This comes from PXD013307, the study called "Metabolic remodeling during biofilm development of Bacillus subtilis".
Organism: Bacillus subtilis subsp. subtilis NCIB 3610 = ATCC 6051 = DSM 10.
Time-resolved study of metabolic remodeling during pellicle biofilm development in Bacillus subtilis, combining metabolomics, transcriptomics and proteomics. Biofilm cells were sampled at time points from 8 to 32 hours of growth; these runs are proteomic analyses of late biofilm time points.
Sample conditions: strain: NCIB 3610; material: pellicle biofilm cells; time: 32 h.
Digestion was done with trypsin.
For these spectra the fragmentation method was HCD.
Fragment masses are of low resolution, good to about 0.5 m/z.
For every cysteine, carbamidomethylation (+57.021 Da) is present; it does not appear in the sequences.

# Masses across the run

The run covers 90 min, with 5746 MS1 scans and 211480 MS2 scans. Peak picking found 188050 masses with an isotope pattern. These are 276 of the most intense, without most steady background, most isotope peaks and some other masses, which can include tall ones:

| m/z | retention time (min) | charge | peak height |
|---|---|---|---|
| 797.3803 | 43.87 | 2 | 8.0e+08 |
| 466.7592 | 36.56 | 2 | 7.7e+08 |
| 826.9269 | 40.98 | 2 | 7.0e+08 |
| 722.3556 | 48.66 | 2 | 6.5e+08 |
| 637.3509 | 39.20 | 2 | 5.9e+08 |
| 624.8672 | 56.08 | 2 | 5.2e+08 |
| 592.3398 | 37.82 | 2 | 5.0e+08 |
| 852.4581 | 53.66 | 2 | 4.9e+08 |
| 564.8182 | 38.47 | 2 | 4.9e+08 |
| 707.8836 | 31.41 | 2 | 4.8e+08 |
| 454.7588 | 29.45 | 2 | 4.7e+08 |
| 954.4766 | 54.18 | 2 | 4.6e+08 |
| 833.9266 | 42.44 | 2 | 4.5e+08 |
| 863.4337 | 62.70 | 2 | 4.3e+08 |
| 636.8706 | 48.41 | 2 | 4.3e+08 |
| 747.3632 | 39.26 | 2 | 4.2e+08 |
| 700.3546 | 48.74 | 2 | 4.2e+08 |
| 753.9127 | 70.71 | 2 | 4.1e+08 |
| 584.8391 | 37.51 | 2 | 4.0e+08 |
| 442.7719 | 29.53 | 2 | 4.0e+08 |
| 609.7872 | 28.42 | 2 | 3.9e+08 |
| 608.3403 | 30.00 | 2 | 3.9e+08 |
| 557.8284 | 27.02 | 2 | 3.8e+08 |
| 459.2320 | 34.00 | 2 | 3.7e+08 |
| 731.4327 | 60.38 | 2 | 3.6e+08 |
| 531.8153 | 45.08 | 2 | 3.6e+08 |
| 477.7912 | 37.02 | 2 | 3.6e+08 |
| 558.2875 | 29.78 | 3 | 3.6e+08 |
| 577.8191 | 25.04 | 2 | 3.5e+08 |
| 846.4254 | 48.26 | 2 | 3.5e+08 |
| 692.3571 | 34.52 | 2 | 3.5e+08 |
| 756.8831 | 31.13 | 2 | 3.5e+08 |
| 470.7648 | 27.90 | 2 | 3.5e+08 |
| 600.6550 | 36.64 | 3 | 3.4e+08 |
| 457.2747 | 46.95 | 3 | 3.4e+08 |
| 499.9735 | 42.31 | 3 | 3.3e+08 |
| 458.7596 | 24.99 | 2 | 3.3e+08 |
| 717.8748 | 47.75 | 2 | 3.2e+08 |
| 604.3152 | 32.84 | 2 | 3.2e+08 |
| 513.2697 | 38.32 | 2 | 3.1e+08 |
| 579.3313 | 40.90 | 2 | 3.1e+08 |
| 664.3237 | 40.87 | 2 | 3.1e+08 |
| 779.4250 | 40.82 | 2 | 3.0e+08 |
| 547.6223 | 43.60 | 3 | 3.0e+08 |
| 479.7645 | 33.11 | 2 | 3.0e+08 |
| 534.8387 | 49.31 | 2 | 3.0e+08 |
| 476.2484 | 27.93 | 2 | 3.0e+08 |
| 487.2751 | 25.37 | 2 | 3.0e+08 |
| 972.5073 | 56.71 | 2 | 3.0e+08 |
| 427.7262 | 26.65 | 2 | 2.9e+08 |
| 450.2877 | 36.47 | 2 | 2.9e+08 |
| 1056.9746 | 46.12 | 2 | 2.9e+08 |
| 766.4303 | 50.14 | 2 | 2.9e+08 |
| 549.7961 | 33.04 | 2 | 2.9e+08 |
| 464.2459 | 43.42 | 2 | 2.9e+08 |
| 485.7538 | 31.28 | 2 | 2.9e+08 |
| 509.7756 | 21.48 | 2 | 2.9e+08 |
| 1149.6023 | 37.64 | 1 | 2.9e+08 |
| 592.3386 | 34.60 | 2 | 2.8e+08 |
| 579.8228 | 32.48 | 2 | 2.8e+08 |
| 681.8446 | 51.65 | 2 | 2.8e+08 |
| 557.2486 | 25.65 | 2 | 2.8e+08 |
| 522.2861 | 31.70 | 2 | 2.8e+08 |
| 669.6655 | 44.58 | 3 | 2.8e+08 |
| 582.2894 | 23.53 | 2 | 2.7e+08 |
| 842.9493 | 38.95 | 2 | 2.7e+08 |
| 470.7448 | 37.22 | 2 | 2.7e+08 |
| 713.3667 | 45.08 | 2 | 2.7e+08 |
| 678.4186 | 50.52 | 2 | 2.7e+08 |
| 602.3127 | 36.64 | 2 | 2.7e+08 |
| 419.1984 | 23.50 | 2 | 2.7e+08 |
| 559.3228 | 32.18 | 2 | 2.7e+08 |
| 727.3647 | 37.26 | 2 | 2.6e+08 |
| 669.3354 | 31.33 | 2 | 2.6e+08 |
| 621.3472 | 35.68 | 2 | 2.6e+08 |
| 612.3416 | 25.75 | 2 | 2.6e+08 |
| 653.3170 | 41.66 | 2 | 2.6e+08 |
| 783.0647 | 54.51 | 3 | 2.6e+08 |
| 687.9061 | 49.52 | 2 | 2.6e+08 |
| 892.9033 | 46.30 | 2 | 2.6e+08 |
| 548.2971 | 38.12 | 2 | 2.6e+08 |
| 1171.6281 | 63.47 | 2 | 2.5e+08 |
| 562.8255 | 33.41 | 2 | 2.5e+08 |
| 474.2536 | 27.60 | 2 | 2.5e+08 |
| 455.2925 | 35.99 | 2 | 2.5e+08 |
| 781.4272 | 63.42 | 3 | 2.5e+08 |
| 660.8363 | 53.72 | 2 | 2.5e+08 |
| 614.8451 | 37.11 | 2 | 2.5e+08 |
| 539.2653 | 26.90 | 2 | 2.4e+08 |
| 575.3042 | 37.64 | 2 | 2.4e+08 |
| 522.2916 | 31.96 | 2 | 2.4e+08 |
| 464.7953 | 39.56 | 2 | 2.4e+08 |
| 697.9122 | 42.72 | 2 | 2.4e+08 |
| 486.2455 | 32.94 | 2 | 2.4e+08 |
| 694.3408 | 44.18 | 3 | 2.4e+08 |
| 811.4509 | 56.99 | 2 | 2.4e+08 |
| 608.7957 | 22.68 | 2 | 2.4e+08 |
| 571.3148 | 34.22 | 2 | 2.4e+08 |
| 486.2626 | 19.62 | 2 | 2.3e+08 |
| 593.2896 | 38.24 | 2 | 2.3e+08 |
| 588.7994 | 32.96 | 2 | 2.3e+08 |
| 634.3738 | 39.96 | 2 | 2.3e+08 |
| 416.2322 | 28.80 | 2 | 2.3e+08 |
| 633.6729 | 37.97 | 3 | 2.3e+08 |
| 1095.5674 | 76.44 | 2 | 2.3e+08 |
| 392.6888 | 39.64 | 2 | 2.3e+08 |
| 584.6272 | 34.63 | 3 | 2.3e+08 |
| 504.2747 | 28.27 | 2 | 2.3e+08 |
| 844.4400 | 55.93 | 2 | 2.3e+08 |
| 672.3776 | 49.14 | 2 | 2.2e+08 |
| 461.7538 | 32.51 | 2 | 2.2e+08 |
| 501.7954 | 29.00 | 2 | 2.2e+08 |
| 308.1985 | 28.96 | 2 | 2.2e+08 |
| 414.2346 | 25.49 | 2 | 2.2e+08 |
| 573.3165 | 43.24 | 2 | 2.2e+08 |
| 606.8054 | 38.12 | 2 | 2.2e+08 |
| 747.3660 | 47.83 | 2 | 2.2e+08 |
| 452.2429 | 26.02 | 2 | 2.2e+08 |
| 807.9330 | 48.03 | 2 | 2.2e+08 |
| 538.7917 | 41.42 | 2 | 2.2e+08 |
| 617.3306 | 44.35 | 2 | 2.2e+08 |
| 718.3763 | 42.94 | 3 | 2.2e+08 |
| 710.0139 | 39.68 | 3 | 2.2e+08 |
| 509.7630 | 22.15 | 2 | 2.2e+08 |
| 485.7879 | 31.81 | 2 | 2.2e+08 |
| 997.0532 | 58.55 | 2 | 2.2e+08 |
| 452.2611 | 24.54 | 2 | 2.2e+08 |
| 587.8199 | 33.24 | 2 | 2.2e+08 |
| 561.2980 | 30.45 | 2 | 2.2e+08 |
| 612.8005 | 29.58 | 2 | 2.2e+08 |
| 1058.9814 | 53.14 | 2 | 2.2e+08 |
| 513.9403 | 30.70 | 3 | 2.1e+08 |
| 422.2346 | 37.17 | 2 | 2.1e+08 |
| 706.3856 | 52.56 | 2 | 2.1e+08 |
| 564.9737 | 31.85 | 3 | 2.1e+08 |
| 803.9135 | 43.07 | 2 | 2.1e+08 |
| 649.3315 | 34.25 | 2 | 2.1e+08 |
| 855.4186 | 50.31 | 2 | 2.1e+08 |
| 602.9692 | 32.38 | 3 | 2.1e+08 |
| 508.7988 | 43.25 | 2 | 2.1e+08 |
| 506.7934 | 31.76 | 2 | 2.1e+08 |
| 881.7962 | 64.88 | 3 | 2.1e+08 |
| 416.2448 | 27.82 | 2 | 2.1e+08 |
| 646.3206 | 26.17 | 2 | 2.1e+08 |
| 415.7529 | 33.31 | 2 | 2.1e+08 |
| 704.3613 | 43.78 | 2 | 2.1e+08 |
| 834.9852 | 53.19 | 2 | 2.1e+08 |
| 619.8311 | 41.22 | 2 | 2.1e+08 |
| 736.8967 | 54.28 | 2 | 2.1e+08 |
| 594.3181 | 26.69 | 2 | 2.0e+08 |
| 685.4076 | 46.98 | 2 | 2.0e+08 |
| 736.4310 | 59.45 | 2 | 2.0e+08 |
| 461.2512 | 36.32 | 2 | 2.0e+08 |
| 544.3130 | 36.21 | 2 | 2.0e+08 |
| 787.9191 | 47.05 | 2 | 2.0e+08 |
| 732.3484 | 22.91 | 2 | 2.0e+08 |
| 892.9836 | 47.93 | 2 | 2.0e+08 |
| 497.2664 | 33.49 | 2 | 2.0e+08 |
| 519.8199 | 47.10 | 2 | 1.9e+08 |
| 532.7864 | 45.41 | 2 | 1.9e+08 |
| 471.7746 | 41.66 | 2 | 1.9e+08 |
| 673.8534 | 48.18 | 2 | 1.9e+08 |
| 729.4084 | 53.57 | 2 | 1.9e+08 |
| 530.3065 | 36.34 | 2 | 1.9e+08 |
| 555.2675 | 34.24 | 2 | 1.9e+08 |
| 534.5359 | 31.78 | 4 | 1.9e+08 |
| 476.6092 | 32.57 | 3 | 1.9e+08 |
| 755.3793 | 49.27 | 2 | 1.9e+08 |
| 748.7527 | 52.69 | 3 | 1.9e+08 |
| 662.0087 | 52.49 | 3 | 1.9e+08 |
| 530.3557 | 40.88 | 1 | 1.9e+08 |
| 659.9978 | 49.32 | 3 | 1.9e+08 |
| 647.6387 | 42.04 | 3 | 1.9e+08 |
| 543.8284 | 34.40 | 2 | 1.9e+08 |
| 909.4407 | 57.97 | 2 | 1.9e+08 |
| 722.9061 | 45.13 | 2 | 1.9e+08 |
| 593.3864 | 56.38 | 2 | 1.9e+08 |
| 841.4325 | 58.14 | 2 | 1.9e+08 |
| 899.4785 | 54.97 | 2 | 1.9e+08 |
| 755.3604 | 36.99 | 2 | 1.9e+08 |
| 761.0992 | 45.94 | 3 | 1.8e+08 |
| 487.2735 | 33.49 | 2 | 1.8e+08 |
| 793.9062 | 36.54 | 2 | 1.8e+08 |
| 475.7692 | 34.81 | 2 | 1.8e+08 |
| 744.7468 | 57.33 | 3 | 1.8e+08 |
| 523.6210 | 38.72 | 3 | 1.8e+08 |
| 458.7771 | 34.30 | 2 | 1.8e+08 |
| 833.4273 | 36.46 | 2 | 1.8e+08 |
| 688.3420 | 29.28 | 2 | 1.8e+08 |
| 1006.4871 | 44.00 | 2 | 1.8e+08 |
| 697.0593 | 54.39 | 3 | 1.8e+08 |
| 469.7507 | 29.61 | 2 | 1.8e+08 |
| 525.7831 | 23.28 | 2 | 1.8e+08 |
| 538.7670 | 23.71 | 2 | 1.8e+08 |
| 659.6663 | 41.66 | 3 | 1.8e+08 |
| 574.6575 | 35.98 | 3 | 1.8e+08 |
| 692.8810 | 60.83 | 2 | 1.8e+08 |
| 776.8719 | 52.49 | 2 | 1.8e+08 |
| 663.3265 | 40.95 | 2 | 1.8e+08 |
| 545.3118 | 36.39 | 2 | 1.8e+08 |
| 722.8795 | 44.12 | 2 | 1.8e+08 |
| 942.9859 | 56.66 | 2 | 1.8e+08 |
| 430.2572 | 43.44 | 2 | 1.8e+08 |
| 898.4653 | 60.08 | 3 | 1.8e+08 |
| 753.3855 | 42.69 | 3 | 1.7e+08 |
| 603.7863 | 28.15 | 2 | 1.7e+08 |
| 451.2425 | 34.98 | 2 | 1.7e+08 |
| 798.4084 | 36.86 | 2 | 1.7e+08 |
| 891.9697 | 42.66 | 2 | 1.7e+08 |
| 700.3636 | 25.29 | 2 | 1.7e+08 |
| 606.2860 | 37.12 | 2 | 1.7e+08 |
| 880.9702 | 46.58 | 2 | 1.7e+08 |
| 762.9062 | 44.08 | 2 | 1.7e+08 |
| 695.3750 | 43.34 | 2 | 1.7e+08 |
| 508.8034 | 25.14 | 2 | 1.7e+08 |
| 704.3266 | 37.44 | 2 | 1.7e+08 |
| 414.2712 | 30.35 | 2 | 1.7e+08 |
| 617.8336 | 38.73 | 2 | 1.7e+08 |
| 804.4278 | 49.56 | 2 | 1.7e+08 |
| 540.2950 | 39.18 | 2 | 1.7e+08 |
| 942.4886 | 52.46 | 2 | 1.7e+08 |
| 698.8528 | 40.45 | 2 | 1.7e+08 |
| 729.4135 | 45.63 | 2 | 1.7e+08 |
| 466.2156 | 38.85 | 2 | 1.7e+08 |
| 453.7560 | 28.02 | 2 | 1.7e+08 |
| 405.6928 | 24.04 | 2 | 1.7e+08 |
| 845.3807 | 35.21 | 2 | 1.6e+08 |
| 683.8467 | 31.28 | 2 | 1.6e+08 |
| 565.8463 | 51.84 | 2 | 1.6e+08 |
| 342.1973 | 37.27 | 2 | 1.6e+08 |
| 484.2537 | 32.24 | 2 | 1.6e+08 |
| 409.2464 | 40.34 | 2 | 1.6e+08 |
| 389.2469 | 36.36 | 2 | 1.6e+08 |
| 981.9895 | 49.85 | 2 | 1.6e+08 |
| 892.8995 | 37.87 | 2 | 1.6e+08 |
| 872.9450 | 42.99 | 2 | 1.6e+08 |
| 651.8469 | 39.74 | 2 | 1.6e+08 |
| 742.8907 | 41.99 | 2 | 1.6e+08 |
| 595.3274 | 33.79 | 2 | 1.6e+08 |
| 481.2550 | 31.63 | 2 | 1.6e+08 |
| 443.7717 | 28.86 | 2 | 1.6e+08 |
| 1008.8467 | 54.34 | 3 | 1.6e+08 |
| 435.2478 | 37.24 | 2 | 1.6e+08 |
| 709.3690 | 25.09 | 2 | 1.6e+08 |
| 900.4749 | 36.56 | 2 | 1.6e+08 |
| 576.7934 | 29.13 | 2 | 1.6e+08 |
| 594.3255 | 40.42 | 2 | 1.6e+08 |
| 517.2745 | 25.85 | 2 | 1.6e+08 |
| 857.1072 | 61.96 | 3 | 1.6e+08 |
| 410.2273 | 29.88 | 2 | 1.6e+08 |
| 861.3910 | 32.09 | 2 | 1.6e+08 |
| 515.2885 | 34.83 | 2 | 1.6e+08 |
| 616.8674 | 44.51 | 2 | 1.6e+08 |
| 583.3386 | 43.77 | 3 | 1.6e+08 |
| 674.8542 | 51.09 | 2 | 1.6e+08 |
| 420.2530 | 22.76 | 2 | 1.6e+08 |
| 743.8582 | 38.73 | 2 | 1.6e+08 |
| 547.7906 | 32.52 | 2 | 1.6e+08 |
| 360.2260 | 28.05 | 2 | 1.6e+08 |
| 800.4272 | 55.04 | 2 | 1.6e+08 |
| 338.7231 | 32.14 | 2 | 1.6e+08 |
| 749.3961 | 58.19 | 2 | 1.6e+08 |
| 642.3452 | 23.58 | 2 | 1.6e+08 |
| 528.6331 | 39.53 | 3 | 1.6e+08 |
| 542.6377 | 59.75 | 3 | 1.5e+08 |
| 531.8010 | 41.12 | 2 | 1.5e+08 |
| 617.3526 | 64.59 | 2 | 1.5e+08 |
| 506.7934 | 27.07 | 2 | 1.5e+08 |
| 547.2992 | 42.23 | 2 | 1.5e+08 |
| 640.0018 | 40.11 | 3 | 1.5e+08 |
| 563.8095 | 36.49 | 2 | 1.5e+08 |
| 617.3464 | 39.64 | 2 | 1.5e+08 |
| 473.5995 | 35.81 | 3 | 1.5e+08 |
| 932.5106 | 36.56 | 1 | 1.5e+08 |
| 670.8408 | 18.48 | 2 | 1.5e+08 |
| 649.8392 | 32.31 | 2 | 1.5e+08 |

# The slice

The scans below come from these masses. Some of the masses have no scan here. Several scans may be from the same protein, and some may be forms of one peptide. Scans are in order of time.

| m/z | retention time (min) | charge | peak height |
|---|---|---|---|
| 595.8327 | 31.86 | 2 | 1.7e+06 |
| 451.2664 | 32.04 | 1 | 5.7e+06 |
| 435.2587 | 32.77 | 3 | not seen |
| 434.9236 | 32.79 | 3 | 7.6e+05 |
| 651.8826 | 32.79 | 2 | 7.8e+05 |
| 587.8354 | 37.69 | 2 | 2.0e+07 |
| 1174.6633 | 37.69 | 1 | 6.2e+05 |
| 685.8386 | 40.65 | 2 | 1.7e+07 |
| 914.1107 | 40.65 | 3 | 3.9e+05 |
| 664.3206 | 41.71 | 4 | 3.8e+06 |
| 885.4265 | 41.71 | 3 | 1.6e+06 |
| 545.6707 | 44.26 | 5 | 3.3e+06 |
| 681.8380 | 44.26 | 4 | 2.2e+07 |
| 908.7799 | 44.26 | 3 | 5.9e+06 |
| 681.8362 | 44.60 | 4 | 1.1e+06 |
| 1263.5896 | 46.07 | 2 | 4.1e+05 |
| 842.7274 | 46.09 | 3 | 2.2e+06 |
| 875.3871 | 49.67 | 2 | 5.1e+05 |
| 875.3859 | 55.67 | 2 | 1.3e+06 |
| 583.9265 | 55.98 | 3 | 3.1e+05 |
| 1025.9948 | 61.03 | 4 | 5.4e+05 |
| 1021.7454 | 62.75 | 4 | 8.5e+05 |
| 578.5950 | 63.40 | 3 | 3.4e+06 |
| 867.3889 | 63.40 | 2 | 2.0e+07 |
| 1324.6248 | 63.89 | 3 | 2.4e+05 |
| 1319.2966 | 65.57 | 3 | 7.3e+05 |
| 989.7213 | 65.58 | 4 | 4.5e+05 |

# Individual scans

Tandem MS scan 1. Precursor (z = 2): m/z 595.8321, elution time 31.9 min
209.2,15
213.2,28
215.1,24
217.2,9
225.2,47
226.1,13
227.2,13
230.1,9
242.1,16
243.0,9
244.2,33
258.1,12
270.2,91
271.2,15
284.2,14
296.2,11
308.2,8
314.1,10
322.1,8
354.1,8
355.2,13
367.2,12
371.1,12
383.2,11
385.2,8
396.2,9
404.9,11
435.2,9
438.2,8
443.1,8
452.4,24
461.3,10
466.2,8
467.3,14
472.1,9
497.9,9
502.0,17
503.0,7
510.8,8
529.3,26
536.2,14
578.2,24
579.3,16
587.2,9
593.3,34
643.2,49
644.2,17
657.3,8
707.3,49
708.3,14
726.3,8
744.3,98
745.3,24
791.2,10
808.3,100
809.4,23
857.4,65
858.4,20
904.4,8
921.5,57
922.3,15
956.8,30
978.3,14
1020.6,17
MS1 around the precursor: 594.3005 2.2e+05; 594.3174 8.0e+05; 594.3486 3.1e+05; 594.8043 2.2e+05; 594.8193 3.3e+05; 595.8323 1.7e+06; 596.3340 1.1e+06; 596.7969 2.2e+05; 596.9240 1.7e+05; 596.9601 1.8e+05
Candidate peptides:
  VAVLTNGTLM[Oxidation]R - 99%
Identified fragments:
mz,ion
808.3,y7
270.2,b3
921.5,y8
707.3,y6
593.3,y5
809.4,y7 13C
1020.6,y9
242.1,a3
922.3,y8 13C
536.2,y4
708.3,y6 13C
355.2,a4
383.2,b4
404.9,y7^2+
461.3,y8^2+
435.2,y3
510.8,y9^2+
322.1,y2
466.2,b5-H2O
904.4,y8-NH3
354.1,y6^2+

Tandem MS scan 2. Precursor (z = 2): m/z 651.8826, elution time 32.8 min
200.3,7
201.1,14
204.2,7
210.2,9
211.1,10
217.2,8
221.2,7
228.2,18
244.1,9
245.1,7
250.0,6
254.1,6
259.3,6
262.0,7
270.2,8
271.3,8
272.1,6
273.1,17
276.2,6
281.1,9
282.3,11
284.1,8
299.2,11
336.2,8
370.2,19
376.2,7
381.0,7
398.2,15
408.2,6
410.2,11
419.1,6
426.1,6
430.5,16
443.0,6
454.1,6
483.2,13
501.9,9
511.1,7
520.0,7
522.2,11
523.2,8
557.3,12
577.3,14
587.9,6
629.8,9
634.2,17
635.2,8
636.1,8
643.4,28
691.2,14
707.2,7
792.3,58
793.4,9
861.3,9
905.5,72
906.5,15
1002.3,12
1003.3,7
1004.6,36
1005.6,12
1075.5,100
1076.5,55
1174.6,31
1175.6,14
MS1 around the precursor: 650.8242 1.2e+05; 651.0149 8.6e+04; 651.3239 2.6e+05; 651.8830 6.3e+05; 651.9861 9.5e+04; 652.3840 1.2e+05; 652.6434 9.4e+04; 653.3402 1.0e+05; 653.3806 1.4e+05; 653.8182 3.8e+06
Candidate peptides:
  KVAVLTNGTLMR - 99%
Identified fragments:
mz,ion
1075.5,y10
905.5,y8
792.3,y7
1076.5,y10 13C
1004.6,y9
1174.6,y11
370.2,a4
228.2,b2
906.5,y8 13C
398.2,b4
577.3,y5
1175.6,y11 13C
691.2,y6
483.2,a5
1005.6,y9 13C
282.3,b3-NH3
299.2,b3
211.1,b2-NH3
210.2,b2-H2O
793.4,y7 13C
281.1,b3-H2O
271.3,a3
511.1,b5
200.3,a2
587.9,y11^2+
419.1,y3

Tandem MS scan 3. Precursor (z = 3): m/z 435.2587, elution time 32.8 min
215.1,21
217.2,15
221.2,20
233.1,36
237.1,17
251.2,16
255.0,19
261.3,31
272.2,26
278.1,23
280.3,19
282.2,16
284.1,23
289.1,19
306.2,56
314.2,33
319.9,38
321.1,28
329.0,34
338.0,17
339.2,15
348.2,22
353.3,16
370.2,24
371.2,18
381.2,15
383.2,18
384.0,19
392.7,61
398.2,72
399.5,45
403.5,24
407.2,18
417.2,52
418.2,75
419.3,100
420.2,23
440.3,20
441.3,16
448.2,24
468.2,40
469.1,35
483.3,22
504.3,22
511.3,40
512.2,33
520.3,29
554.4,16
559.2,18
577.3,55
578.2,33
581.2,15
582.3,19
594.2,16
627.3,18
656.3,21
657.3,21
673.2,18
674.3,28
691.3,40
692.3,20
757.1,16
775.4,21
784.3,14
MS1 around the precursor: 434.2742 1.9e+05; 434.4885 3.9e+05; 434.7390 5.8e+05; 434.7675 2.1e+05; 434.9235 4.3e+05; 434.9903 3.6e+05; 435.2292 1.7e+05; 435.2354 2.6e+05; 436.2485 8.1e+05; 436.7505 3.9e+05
Candidate peptides:
  KVAVLTNGTLMR selected as M+1 - 98%
Identified fragments:
mz,ion
419.3,y3
398.2,b4
392.7,b8^2+
306.2,y2
577.3,y5
511.3,b5
691.3,y6
520.3,y4
420.2,y3 13C
692.3,y6 13C
289.1,y2-NH3 or y5^2+
559.2,y5-H2O
282.2,b3-NH3
381.2,b4-NH3

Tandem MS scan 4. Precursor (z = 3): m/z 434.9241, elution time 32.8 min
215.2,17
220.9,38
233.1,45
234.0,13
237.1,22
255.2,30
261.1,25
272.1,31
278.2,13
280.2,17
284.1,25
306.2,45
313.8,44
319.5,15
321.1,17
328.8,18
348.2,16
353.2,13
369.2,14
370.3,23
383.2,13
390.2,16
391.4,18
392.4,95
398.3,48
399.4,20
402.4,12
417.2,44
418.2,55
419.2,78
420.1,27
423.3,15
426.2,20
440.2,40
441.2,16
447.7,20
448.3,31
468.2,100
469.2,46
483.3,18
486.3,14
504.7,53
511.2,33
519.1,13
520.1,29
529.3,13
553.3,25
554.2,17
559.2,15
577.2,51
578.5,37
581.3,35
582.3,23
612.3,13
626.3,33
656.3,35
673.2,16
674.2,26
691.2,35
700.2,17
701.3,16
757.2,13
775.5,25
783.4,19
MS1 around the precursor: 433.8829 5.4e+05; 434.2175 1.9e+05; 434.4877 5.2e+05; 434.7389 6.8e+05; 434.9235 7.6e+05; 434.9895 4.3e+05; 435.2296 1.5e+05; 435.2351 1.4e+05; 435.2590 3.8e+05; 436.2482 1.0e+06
The same neutral mass as scan 2, at another charge and at about the same time. The peaks in common include that scan's b4, b5, y3, y5 and y6.
Candidate peptides:
  KVAVLTNGTLMR - 99%
Identified fragments:
mz,ion
392.4,b8^2+
419.2,y3
577.2,y5
398.3,b4
306.2,y2
691.2,y6
511.2,b5
520.1,y4
420.1,y3 13C
783.4,b8
612.3,b6

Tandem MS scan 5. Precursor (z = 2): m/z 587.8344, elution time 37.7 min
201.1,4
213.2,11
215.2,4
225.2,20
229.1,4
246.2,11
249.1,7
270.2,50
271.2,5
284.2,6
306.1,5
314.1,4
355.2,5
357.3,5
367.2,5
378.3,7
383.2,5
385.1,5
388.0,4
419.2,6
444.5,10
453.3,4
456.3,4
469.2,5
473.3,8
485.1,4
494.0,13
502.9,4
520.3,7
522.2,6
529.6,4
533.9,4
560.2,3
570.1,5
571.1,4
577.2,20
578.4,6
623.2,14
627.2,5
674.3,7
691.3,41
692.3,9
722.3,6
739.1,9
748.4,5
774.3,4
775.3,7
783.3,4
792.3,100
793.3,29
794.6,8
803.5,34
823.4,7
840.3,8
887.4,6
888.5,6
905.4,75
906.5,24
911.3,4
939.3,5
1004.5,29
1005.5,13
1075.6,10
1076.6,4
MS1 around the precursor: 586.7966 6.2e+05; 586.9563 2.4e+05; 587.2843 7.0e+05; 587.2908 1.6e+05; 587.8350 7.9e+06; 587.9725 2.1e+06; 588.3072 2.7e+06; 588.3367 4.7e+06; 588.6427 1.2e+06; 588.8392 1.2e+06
Relative to scan 1, this peptide measures about 16.00 Da lighter. Shared peaks include scan 1's b3 and b4. Shifted by that mass: that scan's y2 to 306.1, y3 to 419.2, y4 to 520.3, y5 to 577.2, y6 to 691.3.
Candidate peptides:
  VAVLTNGTLMR - 99%
Identified fragments:
mz,ion
792.3,y7
905.4,y8
270.2,b3
691.3,y6
1004.5,y9
793.3,y7 13C
906.5,y8 13C
577.2,y5
1005.5,y9 13C
1075.6,y10
692.3,y6 13C
775.3,y7-NH3
520.3,y4
674.3,y6-NH3
888.5,y8-NH3
887.4,y8-H2O
419.2,y3
578.4,y5 13C
306.1,y2
355.2,a4
383.2,b4
774.3,y7-H2O
502.9,y9^2+
1076.6,y10 13C
453.3,y8^2+
456.3,a5
560.2,y5-NH3

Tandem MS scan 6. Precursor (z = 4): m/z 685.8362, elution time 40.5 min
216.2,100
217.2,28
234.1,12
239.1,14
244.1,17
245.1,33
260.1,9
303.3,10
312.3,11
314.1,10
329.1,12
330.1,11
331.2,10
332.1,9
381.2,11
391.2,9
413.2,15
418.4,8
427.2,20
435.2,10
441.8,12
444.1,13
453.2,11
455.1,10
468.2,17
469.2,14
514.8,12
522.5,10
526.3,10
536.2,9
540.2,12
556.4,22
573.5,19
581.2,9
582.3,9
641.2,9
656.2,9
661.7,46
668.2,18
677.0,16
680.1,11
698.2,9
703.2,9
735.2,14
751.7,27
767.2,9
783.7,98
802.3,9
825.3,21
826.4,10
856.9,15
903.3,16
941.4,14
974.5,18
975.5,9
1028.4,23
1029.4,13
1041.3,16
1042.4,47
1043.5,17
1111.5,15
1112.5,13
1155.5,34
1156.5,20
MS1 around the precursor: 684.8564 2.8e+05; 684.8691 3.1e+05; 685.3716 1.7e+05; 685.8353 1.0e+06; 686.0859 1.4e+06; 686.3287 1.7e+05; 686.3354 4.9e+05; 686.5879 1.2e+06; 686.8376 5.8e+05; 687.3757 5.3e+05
Candidate peptides:
  HTITTSGSNEFPM[Oxidation]PLHATFELTHR - 99%
Identified fragments:
mz,ion
783.7,y13^2+
661.7,y11^2+
1155.5,b21-H2O^2+
1028.4,b10
556.4,y9^2+
974.5,y8
413.2,y3
1111.5,y9
856.9,y14^2+
239.1,b2
1112.5,y9 13C
1029.4,b10 13C
514.8,b10^2+
312.3,y2 or b6-H2O^2+
453.2,b4
526.3,y4
435.2,b4-H2O
975.5,y8 13C
802.3,y6
641.2,b6

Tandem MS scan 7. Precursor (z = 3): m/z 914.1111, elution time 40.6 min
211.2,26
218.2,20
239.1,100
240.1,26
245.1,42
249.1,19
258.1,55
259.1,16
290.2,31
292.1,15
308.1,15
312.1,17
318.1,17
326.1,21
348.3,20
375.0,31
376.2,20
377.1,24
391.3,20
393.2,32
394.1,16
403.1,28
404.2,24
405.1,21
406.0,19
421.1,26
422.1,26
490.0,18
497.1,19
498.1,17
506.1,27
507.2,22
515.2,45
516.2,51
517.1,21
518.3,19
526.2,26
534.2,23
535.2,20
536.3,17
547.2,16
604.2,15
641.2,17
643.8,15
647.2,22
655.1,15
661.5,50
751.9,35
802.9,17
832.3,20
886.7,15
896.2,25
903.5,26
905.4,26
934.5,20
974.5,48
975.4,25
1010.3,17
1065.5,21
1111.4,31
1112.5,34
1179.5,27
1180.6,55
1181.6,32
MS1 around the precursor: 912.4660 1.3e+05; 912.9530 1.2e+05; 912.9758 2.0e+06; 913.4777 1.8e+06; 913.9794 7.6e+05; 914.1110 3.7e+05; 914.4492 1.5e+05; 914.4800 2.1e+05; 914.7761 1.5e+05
Same neutral mass as scan 6, in a different charge state and at about the same time. The peaks in common include that scan's b2, b6, b10^2+, y4, y8, y9 and y11^2+.
Candidate peptides:
  HTITTSGSNEFPM[Oxidation]PLHATFELTHR - 99%
Identified fragments:
mz,ion
239.1,b2
661.5,y11^2+
974.5,y8
515.2,b10^2+
393.2,b8^2+
1111.4,y9
903.5,y7
211.2,a2
526.2,y4
975.4,y8 13C
641.2,b6
312.1,y2

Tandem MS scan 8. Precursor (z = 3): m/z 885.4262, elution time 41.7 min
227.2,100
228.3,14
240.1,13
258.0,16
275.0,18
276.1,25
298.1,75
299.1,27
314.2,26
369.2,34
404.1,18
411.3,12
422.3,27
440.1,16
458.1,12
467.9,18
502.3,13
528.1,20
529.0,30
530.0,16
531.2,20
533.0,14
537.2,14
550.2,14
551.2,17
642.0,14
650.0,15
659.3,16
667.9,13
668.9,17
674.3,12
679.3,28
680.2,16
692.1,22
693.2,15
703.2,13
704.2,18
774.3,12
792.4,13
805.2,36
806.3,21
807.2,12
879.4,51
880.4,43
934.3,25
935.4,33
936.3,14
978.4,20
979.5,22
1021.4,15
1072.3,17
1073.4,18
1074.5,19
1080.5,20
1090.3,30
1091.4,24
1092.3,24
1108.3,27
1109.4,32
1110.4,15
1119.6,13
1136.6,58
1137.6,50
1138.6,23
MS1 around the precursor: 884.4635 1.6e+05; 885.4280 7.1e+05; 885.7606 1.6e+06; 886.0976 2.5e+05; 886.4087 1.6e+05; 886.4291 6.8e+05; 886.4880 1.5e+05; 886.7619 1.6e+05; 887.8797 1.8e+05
Candidate peptides:
  CAHCYLESSPEALGTVSIEQFKK - 99%
Identified fragments:
mz,ion
1136.6,y10
879.4,y7
1137.6,y10 13C
805.2,b6
369.2,b3
1090.3,b9-H2O
529.0,b4
679.3,y5
422.3,y3
1108.3,b9
934.3,b7
1091.4,b9-H2O 13C
979.5,b18-H2O^2+
692.1,b5
806.3,b6 13C
978.4,y8
275.0,y2
680.2,y5 13C
1021.4,b8
550.2,y4
792.4,y6
667.9,b11^2+
703.2,b12^2+
774.3,y14^2+ or y6-H2O

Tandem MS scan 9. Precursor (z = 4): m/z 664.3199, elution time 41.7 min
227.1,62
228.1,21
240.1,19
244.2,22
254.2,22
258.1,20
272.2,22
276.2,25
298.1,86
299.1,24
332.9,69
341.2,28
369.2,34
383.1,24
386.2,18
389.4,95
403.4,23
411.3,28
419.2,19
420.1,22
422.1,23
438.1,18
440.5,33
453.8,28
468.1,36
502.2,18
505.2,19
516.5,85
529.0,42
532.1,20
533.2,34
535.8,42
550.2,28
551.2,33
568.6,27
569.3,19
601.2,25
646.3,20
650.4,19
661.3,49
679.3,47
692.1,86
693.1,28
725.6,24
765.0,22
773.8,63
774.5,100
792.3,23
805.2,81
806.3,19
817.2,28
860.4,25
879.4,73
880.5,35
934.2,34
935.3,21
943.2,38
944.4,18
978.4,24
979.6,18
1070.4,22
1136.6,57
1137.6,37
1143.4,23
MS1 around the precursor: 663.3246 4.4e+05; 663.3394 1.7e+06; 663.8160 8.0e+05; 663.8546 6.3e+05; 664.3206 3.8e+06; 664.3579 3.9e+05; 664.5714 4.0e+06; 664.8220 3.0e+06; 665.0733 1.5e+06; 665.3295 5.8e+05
Same neutral mass as scan 8, in a different charge state and at about the same time. Shared peaks include that scan's b7, y3, y4, y5, y6, y7, y8 and y10.
Candidate peptides:
  CAHCYLESSPEALGTVSIEQFKK - 99%
Identified fragments:
mz,ion
692.1,b5
516.5,y14^3+
805.2,b6
879.4,y7
773.8,y14^2+
1136.6,y10
661.3,y12^2+ or y5-H2O
679.3,y5
529.0,b4
1137.6,y10 13C
468.1,b7^2+
880.5,y7 13C
934.2,b7
369.2,b3
693.1,b5 13C
550.2,y4
725.6,y13^2+
978.4,y8
1143.4,y20^2+
422.1,y3
792.3,y6
765.0,y14-H2O^2+
935.3,b7 13C
258.1,y2-NH3
806.3,b6 13C

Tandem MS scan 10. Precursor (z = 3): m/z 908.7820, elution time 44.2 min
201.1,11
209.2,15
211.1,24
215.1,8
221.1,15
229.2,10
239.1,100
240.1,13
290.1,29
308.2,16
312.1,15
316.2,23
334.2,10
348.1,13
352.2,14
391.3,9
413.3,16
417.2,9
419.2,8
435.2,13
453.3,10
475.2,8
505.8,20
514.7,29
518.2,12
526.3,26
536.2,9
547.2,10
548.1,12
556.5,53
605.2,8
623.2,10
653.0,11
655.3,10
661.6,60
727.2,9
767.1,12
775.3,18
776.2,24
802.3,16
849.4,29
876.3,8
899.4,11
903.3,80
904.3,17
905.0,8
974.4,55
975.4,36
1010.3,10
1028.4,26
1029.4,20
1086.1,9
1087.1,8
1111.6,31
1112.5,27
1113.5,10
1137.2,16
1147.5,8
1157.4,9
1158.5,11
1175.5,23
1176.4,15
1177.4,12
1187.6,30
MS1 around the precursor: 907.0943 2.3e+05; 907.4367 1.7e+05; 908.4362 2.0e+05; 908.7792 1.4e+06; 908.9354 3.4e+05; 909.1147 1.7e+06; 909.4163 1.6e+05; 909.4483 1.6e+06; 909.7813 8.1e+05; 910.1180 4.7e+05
Compared with scan 7, the neutral mass is about 15.99 Da lighter. The peaks in common include scan 7's b2, b10^2+, y2, y4, y8, y9 and y11^2+.
Candidate peptides:
  HTITTSGSNEFPMPLHATFELTHR - 99%
Identified fragments:
mz,ion
239.1,b2
661.6,y11^2+
974.4,y8
556.5,y9^2+
975.4,y8 13C
1111.6,y9
514.7,b10^2+
849.4,y14^2+
1112.5,y9 13C
1028.4,b10
526.3,y4
211.1,a2
1175.5,b11
1029.4,b10 13C
775.3,y13^2+
802.3,y6
413.3,y3
312.1,y2
1176.4,b11 13C
352.2,b3
435.2,b4-H2O
899.4,b9
1158.5,b11-NH3
655.3,y5
453.3,b4
1086.1,y19^2+
536.2,b5-H2O
1147.5,a11 or b21-H2O^2+

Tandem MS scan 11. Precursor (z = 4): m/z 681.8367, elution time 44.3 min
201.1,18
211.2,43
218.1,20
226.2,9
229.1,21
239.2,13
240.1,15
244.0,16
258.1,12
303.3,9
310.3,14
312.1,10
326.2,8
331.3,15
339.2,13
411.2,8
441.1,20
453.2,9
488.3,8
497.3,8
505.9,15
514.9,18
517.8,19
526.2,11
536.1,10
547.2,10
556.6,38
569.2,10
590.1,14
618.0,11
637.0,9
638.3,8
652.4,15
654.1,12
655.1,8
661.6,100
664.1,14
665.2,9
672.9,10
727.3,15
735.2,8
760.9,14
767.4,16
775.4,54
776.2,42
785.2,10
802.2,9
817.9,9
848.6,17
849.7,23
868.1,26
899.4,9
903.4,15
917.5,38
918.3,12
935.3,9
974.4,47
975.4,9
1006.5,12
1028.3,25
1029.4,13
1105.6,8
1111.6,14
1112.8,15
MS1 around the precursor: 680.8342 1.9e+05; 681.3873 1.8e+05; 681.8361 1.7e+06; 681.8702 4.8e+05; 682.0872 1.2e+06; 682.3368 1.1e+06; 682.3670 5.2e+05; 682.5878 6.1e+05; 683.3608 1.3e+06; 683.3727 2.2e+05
Same neutral mass as scan 10, at another charge and at about the same time. Recurring here: that scan's y2, y4, y6, y8, y9, y9^2+, y11^2+ and y13^2+.
Candidate peptides:
  HTITTSGSNEFPMPLHATFELTHR - 99%
Identified fragments:
mz,ion
661.6,y11^2+
775.4,y13^2+
974.4,y8
211.2,a2
556.6,y9^2+
1028.3,b10
514.9,b10^2+
903.4,y7
1111.6,y9
1029.4,b10 13C
239.2,b2
526.2,y4
312.1,y2
785.2,b8
899.4,b9
637.0,b12^2+
453.2,b4
975.4,y8 13C
802.2,y6
638.3,y5-NH3

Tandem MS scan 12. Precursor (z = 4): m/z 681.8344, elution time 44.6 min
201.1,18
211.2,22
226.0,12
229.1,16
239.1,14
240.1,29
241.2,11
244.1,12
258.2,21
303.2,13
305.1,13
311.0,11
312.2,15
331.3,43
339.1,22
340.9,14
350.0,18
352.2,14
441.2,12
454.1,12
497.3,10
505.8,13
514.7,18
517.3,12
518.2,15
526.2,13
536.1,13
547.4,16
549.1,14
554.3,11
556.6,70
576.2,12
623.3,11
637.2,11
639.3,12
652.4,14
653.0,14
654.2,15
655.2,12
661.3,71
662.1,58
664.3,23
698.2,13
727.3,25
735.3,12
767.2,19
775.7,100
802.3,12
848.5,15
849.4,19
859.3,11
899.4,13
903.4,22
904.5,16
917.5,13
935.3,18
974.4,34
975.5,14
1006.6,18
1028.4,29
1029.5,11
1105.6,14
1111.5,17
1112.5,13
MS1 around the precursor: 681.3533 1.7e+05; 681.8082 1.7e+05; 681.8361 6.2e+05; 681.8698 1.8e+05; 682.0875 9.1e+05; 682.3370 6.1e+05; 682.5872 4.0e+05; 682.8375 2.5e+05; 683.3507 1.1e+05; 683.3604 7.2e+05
The same precursor as scan 11 and at about the same time. Recurring here: scan 11's y4, y6, y7, y8, y9, y9^2+, y11^2+ and y13^2+.
Candidate peptides:
  HTITTSGSNEFPMPLHATFELTHR - 99%
Identified fragments:
mz,ion
775.7,y13^2+
661.3,y11^2+
556.6,y9^2+
974.4,y8
1028.4,b10
903.4,y7
514.7,b10^2+
1111.5,y9
312.2,y2
239.1,b2
352.2,b3
975.5,y8 13C
698.2,b7
899.4,b9
536.1,b5-H2O
526.2,y4
1112.5,y9 13C
802.3,y6
637.2,b12^2+ or y5-H2O
1029.5,b10 13C
554.3,b5
623.3,b6-H2O

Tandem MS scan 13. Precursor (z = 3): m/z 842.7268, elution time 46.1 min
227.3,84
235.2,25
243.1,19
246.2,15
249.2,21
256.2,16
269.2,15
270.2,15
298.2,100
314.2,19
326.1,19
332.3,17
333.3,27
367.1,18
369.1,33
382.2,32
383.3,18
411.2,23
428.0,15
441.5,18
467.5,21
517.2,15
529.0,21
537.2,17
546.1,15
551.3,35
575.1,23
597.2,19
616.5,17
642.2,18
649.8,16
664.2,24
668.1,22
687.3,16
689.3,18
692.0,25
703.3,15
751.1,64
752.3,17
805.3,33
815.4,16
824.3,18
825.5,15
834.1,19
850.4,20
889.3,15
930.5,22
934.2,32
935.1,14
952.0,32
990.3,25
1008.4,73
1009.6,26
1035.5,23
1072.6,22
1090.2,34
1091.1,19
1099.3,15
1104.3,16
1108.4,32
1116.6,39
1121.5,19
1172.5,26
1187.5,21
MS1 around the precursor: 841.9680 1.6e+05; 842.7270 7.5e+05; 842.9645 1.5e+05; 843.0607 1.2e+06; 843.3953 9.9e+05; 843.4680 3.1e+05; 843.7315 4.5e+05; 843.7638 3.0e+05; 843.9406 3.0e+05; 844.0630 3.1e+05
Relative to scan 9, the neutral mass is about 128.09 Da lighter. Recurring here: that scan's b3, b4, b5, b6 and b7. Moved by the same mass: that scan's y5 to 551.3 (y4 here), y6 to 664.2 (y5 here), y7 to 751.1 (y6 here), y8 to 850.4 (y7 here), y10 to 1008.4 (y9 here).
Candidate peptides:
  CAHCYLESSPEALGTVSIEQFK - 99%
Identified fragments:
mz,ion
1008.4,y9
751.1,y6
1116.6,b20^2+
551.3,y4
1090.2,b9-H2O
805.3,b6
369.1,b3
1108.4,b9
934.2,b7
1009.6,y9 13C
692.0,b5
664.2,y5
668.1,b11^2+
529.0,b4
850.4,y7
1121.5,y10
597.2,y11^2+
1091.1,b9-H2O 13C
752.3,y6 13C
703.3,b12^2+
935.1,b7 13C

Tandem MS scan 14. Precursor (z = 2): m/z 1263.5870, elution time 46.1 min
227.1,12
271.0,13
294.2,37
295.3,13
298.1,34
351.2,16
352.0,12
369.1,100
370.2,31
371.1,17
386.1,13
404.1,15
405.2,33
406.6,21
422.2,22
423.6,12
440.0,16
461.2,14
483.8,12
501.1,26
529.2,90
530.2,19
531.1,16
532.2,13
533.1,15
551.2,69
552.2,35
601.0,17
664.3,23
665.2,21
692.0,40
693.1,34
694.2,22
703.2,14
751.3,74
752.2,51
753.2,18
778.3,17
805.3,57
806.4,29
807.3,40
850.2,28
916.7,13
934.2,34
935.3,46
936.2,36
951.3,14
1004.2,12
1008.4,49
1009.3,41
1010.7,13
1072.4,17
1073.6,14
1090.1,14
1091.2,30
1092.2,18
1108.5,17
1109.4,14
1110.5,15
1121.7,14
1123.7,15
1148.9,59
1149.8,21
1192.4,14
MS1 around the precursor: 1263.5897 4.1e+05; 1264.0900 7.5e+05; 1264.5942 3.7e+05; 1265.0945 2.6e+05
Same neutral mass as scan 13, in a different charge state and at about the same time. Shared peaks include scan 13's b7, b9, y4, y5, y6, y7, y9 and y10.
Candidate peptides:
  CAHCYLESSPEALGTVSIEQFK - 99%
Identified fragments:
mz,ion
369.1,b3
529.2,b4
751.3,y6
551.2,y4
805.3,b6
1008.4,y9
692.0,b5
294.2,y2
934.2,b7
370.2,b3 13C
806.4,b6 13C
850.2,y7
501.1,a4
664.3,y5
422.2,y3
530.2,b4 13C
1108.5,b9
351.2,b3-H2O
404.1,y3-H2O
533.1,y4-H2O
1192.4,y11
1109.4,b9 13C
951.3,y8
1121.7,y10

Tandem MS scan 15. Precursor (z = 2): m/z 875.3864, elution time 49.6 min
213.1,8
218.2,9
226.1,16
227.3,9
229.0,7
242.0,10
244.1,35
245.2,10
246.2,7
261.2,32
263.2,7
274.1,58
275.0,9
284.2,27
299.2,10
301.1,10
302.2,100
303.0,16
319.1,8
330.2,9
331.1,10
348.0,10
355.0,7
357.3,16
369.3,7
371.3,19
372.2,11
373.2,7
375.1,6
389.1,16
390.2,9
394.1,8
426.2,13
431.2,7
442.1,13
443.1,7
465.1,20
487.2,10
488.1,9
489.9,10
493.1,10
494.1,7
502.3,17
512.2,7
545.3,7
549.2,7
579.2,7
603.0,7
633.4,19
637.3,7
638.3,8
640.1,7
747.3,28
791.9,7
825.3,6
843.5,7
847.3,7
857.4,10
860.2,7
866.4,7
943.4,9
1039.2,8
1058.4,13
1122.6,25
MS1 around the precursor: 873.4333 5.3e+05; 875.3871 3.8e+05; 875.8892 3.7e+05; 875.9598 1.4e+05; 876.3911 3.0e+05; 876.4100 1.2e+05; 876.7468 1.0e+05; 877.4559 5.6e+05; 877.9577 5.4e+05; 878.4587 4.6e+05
Candidate peptides:
  DWYYDM[Oxidation]LNMLQNK - 99%
Identified fragments:
mz,ion
302.2,b2
274.1,a2
244.1,y2-NH3
261.2,y2
747.3,y6
284.2,b2-H2O
1122.6,y9
465.1,b3
371.3,y3-H2O
633.4,y5
502.3,y4
389.1,y3
843.5,y7-NH3
866.4,p-H2O^2+

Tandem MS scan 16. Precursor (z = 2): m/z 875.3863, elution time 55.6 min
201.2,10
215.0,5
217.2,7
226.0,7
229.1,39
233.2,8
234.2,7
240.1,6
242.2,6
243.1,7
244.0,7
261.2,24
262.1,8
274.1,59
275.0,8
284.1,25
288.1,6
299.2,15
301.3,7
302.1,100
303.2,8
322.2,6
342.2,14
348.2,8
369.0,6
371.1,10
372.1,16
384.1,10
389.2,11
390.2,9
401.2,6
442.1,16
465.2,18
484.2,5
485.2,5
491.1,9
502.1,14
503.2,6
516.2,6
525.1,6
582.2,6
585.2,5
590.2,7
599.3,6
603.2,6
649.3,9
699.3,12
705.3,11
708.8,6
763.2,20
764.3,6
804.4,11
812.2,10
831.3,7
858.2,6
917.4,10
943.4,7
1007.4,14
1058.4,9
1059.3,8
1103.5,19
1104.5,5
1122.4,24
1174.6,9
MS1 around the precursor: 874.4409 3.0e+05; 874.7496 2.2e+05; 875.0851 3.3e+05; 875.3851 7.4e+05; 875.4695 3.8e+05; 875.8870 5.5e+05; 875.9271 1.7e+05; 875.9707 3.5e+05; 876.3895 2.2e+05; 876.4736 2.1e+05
Same precursor as scan 15, but 6 min later. A modification may sit on another residue here, which would move the fragments between the two sites. Recurring here: scan 15's b2, b3, y2, y3, y4 and y9.
Candidate peptides:
  DWYYDMLNM[Oxidation]LQNK - 99%
Identified fragments:
mz,ion
302.1,b2
274.1,a2
284.1,b2-H2O
1122.4,y9
261.2,y2
763.2,y6
465.2,b3
372.1,y3-NH3
502.1,y4
1007.4,y8
389.2,y3
371.1,y3-H2O
649.3,y5
244.0,y2-NH3
243.1,y2-H2O
764.3,y6 13C
503.2,y4 13C
484.2,y4-H2O

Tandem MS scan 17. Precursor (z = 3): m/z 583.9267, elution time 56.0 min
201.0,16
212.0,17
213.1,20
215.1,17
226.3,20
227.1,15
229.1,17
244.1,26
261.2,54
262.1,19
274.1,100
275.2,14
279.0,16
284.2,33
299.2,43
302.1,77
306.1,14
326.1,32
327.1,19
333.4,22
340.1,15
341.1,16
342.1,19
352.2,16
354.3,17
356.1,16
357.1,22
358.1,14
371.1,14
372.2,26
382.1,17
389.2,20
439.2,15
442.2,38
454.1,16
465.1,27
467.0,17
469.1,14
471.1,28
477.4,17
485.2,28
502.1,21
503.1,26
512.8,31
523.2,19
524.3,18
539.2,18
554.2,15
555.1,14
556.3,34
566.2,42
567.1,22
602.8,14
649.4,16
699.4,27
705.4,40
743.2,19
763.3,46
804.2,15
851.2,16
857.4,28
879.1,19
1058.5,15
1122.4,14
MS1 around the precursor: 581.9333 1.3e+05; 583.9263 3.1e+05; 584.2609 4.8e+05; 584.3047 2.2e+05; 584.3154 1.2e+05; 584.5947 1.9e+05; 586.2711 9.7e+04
Same neutral mass as scan 15, in a different charge state, but 6 min later. A modification may sit on another residue here, which would move the fragments between the two sites. Shared peaks include scan 15's b2, b3, y2, y3, y4 and y9.
Candidate peptides:
  DWYYDMLNM[Oxidation]LQNK - 99%
Identified fragments:
mz,ion
274.1,a2
302.1,b2
261.2,y2
763.3,y6
485.2,b7-H2O^2+ or y4-NH3
465.1,b3
372.2,y3-NH3 or b5^2+
244.1,y2-NH3
502.1,y4
389.2,y3
743.2,b5
382.1,y6^2+
649.4,y5
439.2,y7^2+
1122.4,y9
371.1,y3-H2O

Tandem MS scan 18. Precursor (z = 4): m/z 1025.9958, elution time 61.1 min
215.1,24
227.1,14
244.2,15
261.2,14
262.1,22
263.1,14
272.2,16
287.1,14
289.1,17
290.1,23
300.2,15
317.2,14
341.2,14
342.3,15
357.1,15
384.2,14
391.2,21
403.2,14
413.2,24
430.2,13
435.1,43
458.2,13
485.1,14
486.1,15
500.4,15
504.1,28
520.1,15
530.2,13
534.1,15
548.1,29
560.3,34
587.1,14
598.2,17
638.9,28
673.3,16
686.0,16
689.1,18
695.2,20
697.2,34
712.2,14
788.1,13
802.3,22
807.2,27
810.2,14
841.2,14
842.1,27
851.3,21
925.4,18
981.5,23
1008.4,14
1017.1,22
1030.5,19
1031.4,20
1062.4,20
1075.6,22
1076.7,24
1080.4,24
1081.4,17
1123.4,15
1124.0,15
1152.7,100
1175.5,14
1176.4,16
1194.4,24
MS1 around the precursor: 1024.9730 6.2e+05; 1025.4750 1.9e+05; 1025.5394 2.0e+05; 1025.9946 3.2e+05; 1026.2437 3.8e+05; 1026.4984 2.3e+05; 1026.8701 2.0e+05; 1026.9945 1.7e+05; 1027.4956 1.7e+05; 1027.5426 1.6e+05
Candidate peptides:
  TADM[Oxidation]LFDNGVLTCEITGGEIFVHPNANEILDYVCKK selected as M+1 - 60%
  TADM[Oxidation]LFDNGVLTCEITGGEIFVHPNAN[Deamidated]EILDYVCKK - 15%
  TADM[Oxidation]LFDNGVLTCEITGGEIFVHPN[Deamidated]ANEILDYVCKK - 10%
Identified fragments (first sequence):
mz,ion
435.1,y3
697.2,y5
548.1,b5
1080.4,b10
981.5,b9
1062.4,b10-H2O
695.2,b6
1030.5,y17^2+
925.4,y7
1081.4,b10 13C
1176.4,b11-NH3
1123.4,y19^2+
534.1,y4
1175.5,b11-H2O
810.2,b7
530.2,b5-H2O

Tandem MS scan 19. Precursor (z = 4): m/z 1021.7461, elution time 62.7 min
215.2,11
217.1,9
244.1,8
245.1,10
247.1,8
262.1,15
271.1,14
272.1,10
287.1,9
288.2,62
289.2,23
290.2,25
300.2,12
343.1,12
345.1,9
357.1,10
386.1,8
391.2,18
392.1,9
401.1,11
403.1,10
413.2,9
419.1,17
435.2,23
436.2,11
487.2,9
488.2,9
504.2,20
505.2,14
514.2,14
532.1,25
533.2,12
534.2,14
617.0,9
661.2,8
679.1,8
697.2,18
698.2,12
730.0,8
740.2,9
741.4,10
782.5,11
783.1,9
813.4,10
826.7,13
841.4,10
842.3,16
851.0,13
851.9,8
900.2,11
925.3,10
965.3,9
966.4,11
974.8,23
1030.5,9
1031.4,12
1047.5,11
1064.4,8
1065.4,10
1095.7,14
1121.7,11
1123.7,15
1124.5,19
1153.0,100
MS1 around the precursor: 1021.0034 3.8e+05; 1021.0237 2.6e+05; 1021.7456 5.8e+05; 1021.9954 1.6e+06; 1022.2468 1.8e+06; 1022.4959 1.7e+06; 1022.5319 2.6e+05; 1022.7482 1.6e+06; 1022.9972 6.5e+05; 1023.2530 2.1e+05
Candidate peptides:
  TADMLFDNGVLTCEITGGEIFVHPNANEILDYVCKK - 90%
Identified fragments:
mz,ion
288.2,b3
532.1,b5
435.2,y3
504.2,a5
697.2,y5
419.1,b4
1123.7,y19^2+
534.2,y4
851.0,y14^2+
401.1,b4-H2O
782.5,y13^2+
925.3,y7
965.3,b9
1030.5,y17^2+
1064.4,b10
661.2,b6-H2O

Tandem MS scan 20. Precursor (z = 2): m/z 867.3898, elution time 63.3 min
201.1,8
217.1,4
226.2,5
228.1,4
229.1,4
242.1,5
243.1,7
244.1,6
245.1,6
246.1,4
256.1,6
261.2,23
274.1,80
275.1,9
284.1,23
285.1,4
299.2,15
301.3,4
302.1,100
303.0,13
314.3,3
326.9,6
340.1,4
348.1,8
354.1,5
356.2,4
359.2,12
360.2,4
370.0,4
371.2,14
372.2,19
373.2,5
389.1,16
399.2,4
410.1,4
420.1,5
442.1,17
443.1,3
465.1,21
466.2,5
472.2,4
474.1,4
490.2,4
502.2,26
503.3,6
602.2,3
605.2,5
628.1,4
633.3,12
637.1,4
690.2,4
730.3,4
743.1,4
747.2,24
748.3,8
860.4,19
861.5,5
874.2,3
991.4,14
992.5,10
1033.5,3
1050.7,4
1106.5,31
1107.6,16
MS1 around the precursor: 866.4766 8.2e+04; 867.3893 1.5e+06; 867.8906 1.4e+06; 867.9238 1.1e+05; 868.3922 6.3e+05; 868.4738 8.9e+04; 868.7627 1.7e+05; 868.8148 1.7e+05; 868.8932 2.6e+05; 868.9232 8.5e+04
Against scan 16, the neutral mass is about 15.99 Da lighter. The peaks in common include scan 16's b2, b3, y2, y3 and y4. Shifted by that mass: that scan's y5 to 633.3, y6 to 747.2, y8 to 991.4, y9 to 1106.5.
Candidate peptides:
  DWYYDMLNMLQNK - 99%
Identified fragments:
mz,ion
302.1,b2
274.1,a2
1106.5,y9
502.2,y4
747.2,y6
284.1,b2-H2O
261.2,y2
465.1,b3
372.2,y3-NH3
860.4,y7
389.1,y3
1107.6,y9 13C
991.4,y8
371.2,y3-H2O
633.3,y5
992.5,y8 13C
748.3,y6 13C
243.1,y2-H2O
503.3,y4 13C
373.2,y3-NH3 13C
466.2,b3 13C
861.5,y7 13C
628.1,b4
743.1,b5
730.3,y6-NH3
874.2,b6

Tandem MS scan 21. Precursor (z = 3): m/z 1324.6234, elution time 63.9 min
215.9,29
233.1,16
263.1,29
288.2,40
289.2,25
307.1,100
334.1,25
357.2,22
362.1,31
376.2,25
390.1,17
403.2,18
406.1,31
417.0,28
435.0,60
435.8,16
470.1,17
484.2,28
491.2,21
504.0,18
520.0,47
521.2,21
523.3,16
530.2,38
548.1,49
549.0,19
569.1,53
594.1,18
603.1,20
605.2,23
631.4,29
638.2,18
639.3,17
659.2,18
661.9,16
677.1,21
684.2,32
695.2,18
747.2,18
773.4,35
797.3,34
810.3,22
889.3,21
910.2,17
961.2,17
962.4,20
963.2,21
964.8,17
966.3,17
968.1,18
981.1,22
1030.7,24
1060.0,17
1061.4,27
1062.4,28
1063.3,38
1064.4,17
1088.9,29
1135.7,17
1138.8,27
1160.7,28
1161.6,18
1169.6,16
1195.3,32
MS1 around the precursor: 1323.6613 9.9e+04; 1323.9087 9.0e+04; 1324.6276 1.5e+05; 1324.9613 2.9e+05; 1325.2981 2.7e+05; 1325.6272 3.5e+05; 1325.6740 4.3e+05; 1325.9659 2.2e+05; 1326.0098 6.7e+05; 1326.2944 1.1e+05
Candidate peptides:
  TADM[Oxidation]LFDNGVLTCEITGGEIFVHPNANEILDYVCK - 99%
Identified fragments:
mz,ion
307.1,y2
435.0,b4
569.1,y4
548.1,b5
1063.3,b10-NH3
797.3,y6
684.2,y5
1195.3,y21^2+
406.1,y3
1062.4,b10-H2O
417.0,b4-H2O
1138.8,y20^2+
810.3,b7
981.1,b9
549.0,b5 13C
695.2,b6
1064.4,b10-NH3 13C
966.3,y16^2+

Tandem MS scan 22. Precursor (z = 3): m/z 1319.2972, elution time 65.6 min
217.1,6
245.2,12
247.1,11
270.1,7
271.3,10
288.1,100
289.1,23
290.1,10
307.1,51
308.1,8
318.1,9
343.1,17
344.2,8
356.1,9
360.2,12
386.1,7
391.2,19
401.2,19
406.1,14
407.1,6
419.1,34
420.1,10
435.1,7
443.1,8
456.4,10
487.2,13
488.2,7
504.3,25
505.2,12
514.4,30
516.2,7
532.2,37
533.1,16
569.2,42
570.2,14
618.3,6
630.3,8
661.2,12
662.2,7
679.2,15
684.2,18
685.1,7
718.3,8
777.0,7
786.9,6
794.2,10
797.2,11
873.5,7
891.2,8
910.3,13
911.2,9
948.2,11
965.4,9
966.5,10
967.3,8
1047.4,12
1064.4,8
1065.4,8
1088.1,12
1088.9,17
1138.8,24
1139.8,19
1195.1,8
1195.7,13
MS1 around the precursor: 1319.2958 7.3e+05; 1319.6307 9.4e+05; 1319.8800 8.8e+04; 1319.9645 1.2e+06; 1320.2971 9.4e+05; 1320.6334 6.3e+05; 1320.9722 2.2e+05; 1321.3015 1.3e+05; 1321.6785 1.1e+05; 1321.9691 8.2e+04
Compared with scan 21, the neutral mass is about 15.98 Da lighter. Shared peaks include scan 21's y2, y3, y4, y5, y6, y16^2+, y20^2+ and y21^2+. Moved by the same mass: scan 21's b4 to 419.1, b5 to 532.2, b6 to 679.2, b7 to 794.2, b9 to 965.4.
Candidate peptides:
  TADMLFDNGVLTCEITGGEIFVHPNANEILDYVCK - 99%
Identified fragments:
mz,ion
288.1,b3
307.1,y2
569.2,y4
532.2,b5
419.1,b4
1138.8,y20^2+
684.2,y5
533.1,b5 13C
679.2,b6
406.1,y3
570.2,y4 13C
910.3,y7
661.2,b6-H2O
1047.4,b10-NH3
1088.1,y19^2+
797.2,y6
948.2,b18^2+ or b9-NH3
966.5,y16^2+
420.1,b4 13C
794.2,b7
911.2,y7 13C
965.4,b9
1064.4,b10
1195.1,y21^2+
718.3,y12^2+
685.1,y5 13C
270.1,b3-H2O
786.9,y13^2+

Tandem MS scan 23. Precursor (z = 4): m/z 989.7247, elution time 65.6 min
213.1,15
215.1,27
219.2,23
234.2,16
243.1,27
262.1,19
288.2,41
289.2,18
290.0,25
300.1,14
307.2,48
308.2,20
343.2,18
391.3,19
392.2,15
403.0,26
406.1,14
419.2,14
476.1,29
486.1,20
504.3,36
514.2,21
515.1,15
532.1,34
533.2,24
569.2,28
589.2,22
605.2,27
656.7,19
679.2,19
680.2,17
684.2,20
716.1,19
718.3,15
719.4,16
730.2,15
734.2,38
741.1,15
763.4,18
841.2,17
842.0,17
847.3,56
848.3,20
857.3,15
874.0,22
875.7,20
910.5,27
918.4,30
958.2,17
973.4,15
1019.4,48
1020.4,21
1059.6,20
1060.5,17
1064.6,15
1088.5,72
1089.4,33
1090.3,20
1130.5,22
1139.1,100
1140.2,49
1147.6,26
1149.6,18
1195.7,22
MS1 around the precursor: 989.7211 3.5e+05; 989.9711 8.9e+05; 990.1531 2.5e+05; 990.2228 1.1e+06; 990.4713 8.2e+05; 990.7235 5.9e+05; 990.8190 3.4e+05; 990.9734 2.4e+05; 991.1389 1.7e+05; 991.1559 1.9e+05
Same neutral mass as scan 22, at another charge and at about the same time. Shared peaks include scan 22's b6, b10, y2, y3, y4, y5, y7 and y19^2+.
Candidate peptides:
  TADMLFDNGVLTCEITGGEIFVHPNANEILDYVCK - 90%
Identified fragments:
mz,ion
1088.5,y19^2+
307.2,y2
288.2,b3
532.1,b5
569.2,y4
910.5,y7
290.0,y2-NH3
514.2,b5-H2O
1059.6,y18^2+
684.2,y5
679.2,b6
1064.6,b10
406.1,y3
419.2,b4

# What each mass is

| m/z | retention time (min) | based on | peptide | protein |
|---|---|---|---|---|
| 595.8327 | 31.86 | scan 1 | VAVLTNGTLM[Oxidation]R | albA |
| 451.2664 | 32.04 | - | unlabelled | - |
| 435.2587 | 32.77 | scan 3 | KVAVLTNGTLMR selected as M+1 | albA |
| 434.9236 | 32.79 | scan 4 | KVAVLTNGTLMR | albA |
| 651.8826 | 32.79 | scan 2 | KVAVLTNGTLMR | albA |
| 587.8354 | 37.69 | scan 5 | VAVLTNGTLMR | albA |
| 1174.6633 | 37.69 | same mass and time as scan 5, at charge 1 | VAVLTNGTLMR | albA |
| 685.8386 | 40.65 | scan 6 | HTITTSGSNEFPM[Oxidation]PLHATFELTHR | albA |
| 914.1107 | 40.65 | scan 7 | HTITTSGSNEFPM[Oxidation]PLHATFELTHR | albA |
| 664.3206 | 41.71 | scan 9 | CAHCYLESSPEALGTVSIEQFKK | albA |
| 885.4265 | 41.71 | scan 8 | CAHCYLESSPEALGTVSIEQFKK | albA |
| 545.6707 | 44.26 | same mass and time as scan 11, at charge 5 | HTITTSGSNEFPMPLHATFELTHR | albA |
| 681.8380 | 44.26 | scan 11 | HTITTSGSNEFPMPLHATFELTHR | albA |
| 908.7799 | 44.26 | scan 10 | HTITTSGSNEFPMPLHATFELTHR | albA |
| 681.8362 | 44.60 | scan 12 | HTITTSGSNEFPMPLHATFELTHR | albA |
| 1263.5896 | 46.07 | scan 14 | CAHCYLESSPEALGTVSIEQFK | albA |
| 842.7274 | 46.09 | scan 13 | CAHCYLESSPEALGTVSIEQFK | albA |
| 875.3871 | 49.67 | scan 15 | DWYYDM[Oxidation]LNMLQNK | albA |
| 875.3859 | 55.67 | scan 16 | DWYYDMLNM[Oxidation]LQNK | albA |
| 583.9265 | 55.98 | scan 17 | DWYYDMLNM[Oxidation]LQNK | albA |
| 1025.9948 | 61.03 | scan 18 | TADM[Oxidation]LFDNGVLTCEITGGEIFVHPNANEILDYVCKK selected as M+1 (uncertain) | albA |
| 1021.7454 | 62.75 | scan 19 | TADMLFDNGVLTCEITGGEIFVHPNANEILDYVCKK | albA |
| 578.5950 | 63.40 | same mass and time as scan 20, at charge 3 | DWYYDMLNMLQNK | albA |
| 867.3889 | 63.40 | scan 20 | DWYYDMLNMLQNK | albA |
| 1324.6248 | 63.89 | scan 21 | TADM[Oxidation]LFDNGVLTCEITGGEIFVHPNANEILDYVCK | albA |
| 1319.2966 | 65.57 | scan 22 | TADMLFDNGVLTCEITGGEIFVHPNANEILDYVCK | albA |
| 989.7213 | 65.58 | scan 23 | TADMLFDNGVLTCEITGGEIFVHPNANEILDYVCK | albA |

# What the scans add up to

- Scans 1, 2, 3, 4, 5, 6, 7, 8, 9, 10, 11, 12, 13, 14, 15, 16, 17, 18, 19, 20, 21, 22 and 23: 8 peptides of Antilisterial bacteriocin subtilosin biosynthesis protein AlbA (albA, P71011). These scans cover residues 81-93, 105-128, 133-191 and 194-205 of its 448 residues.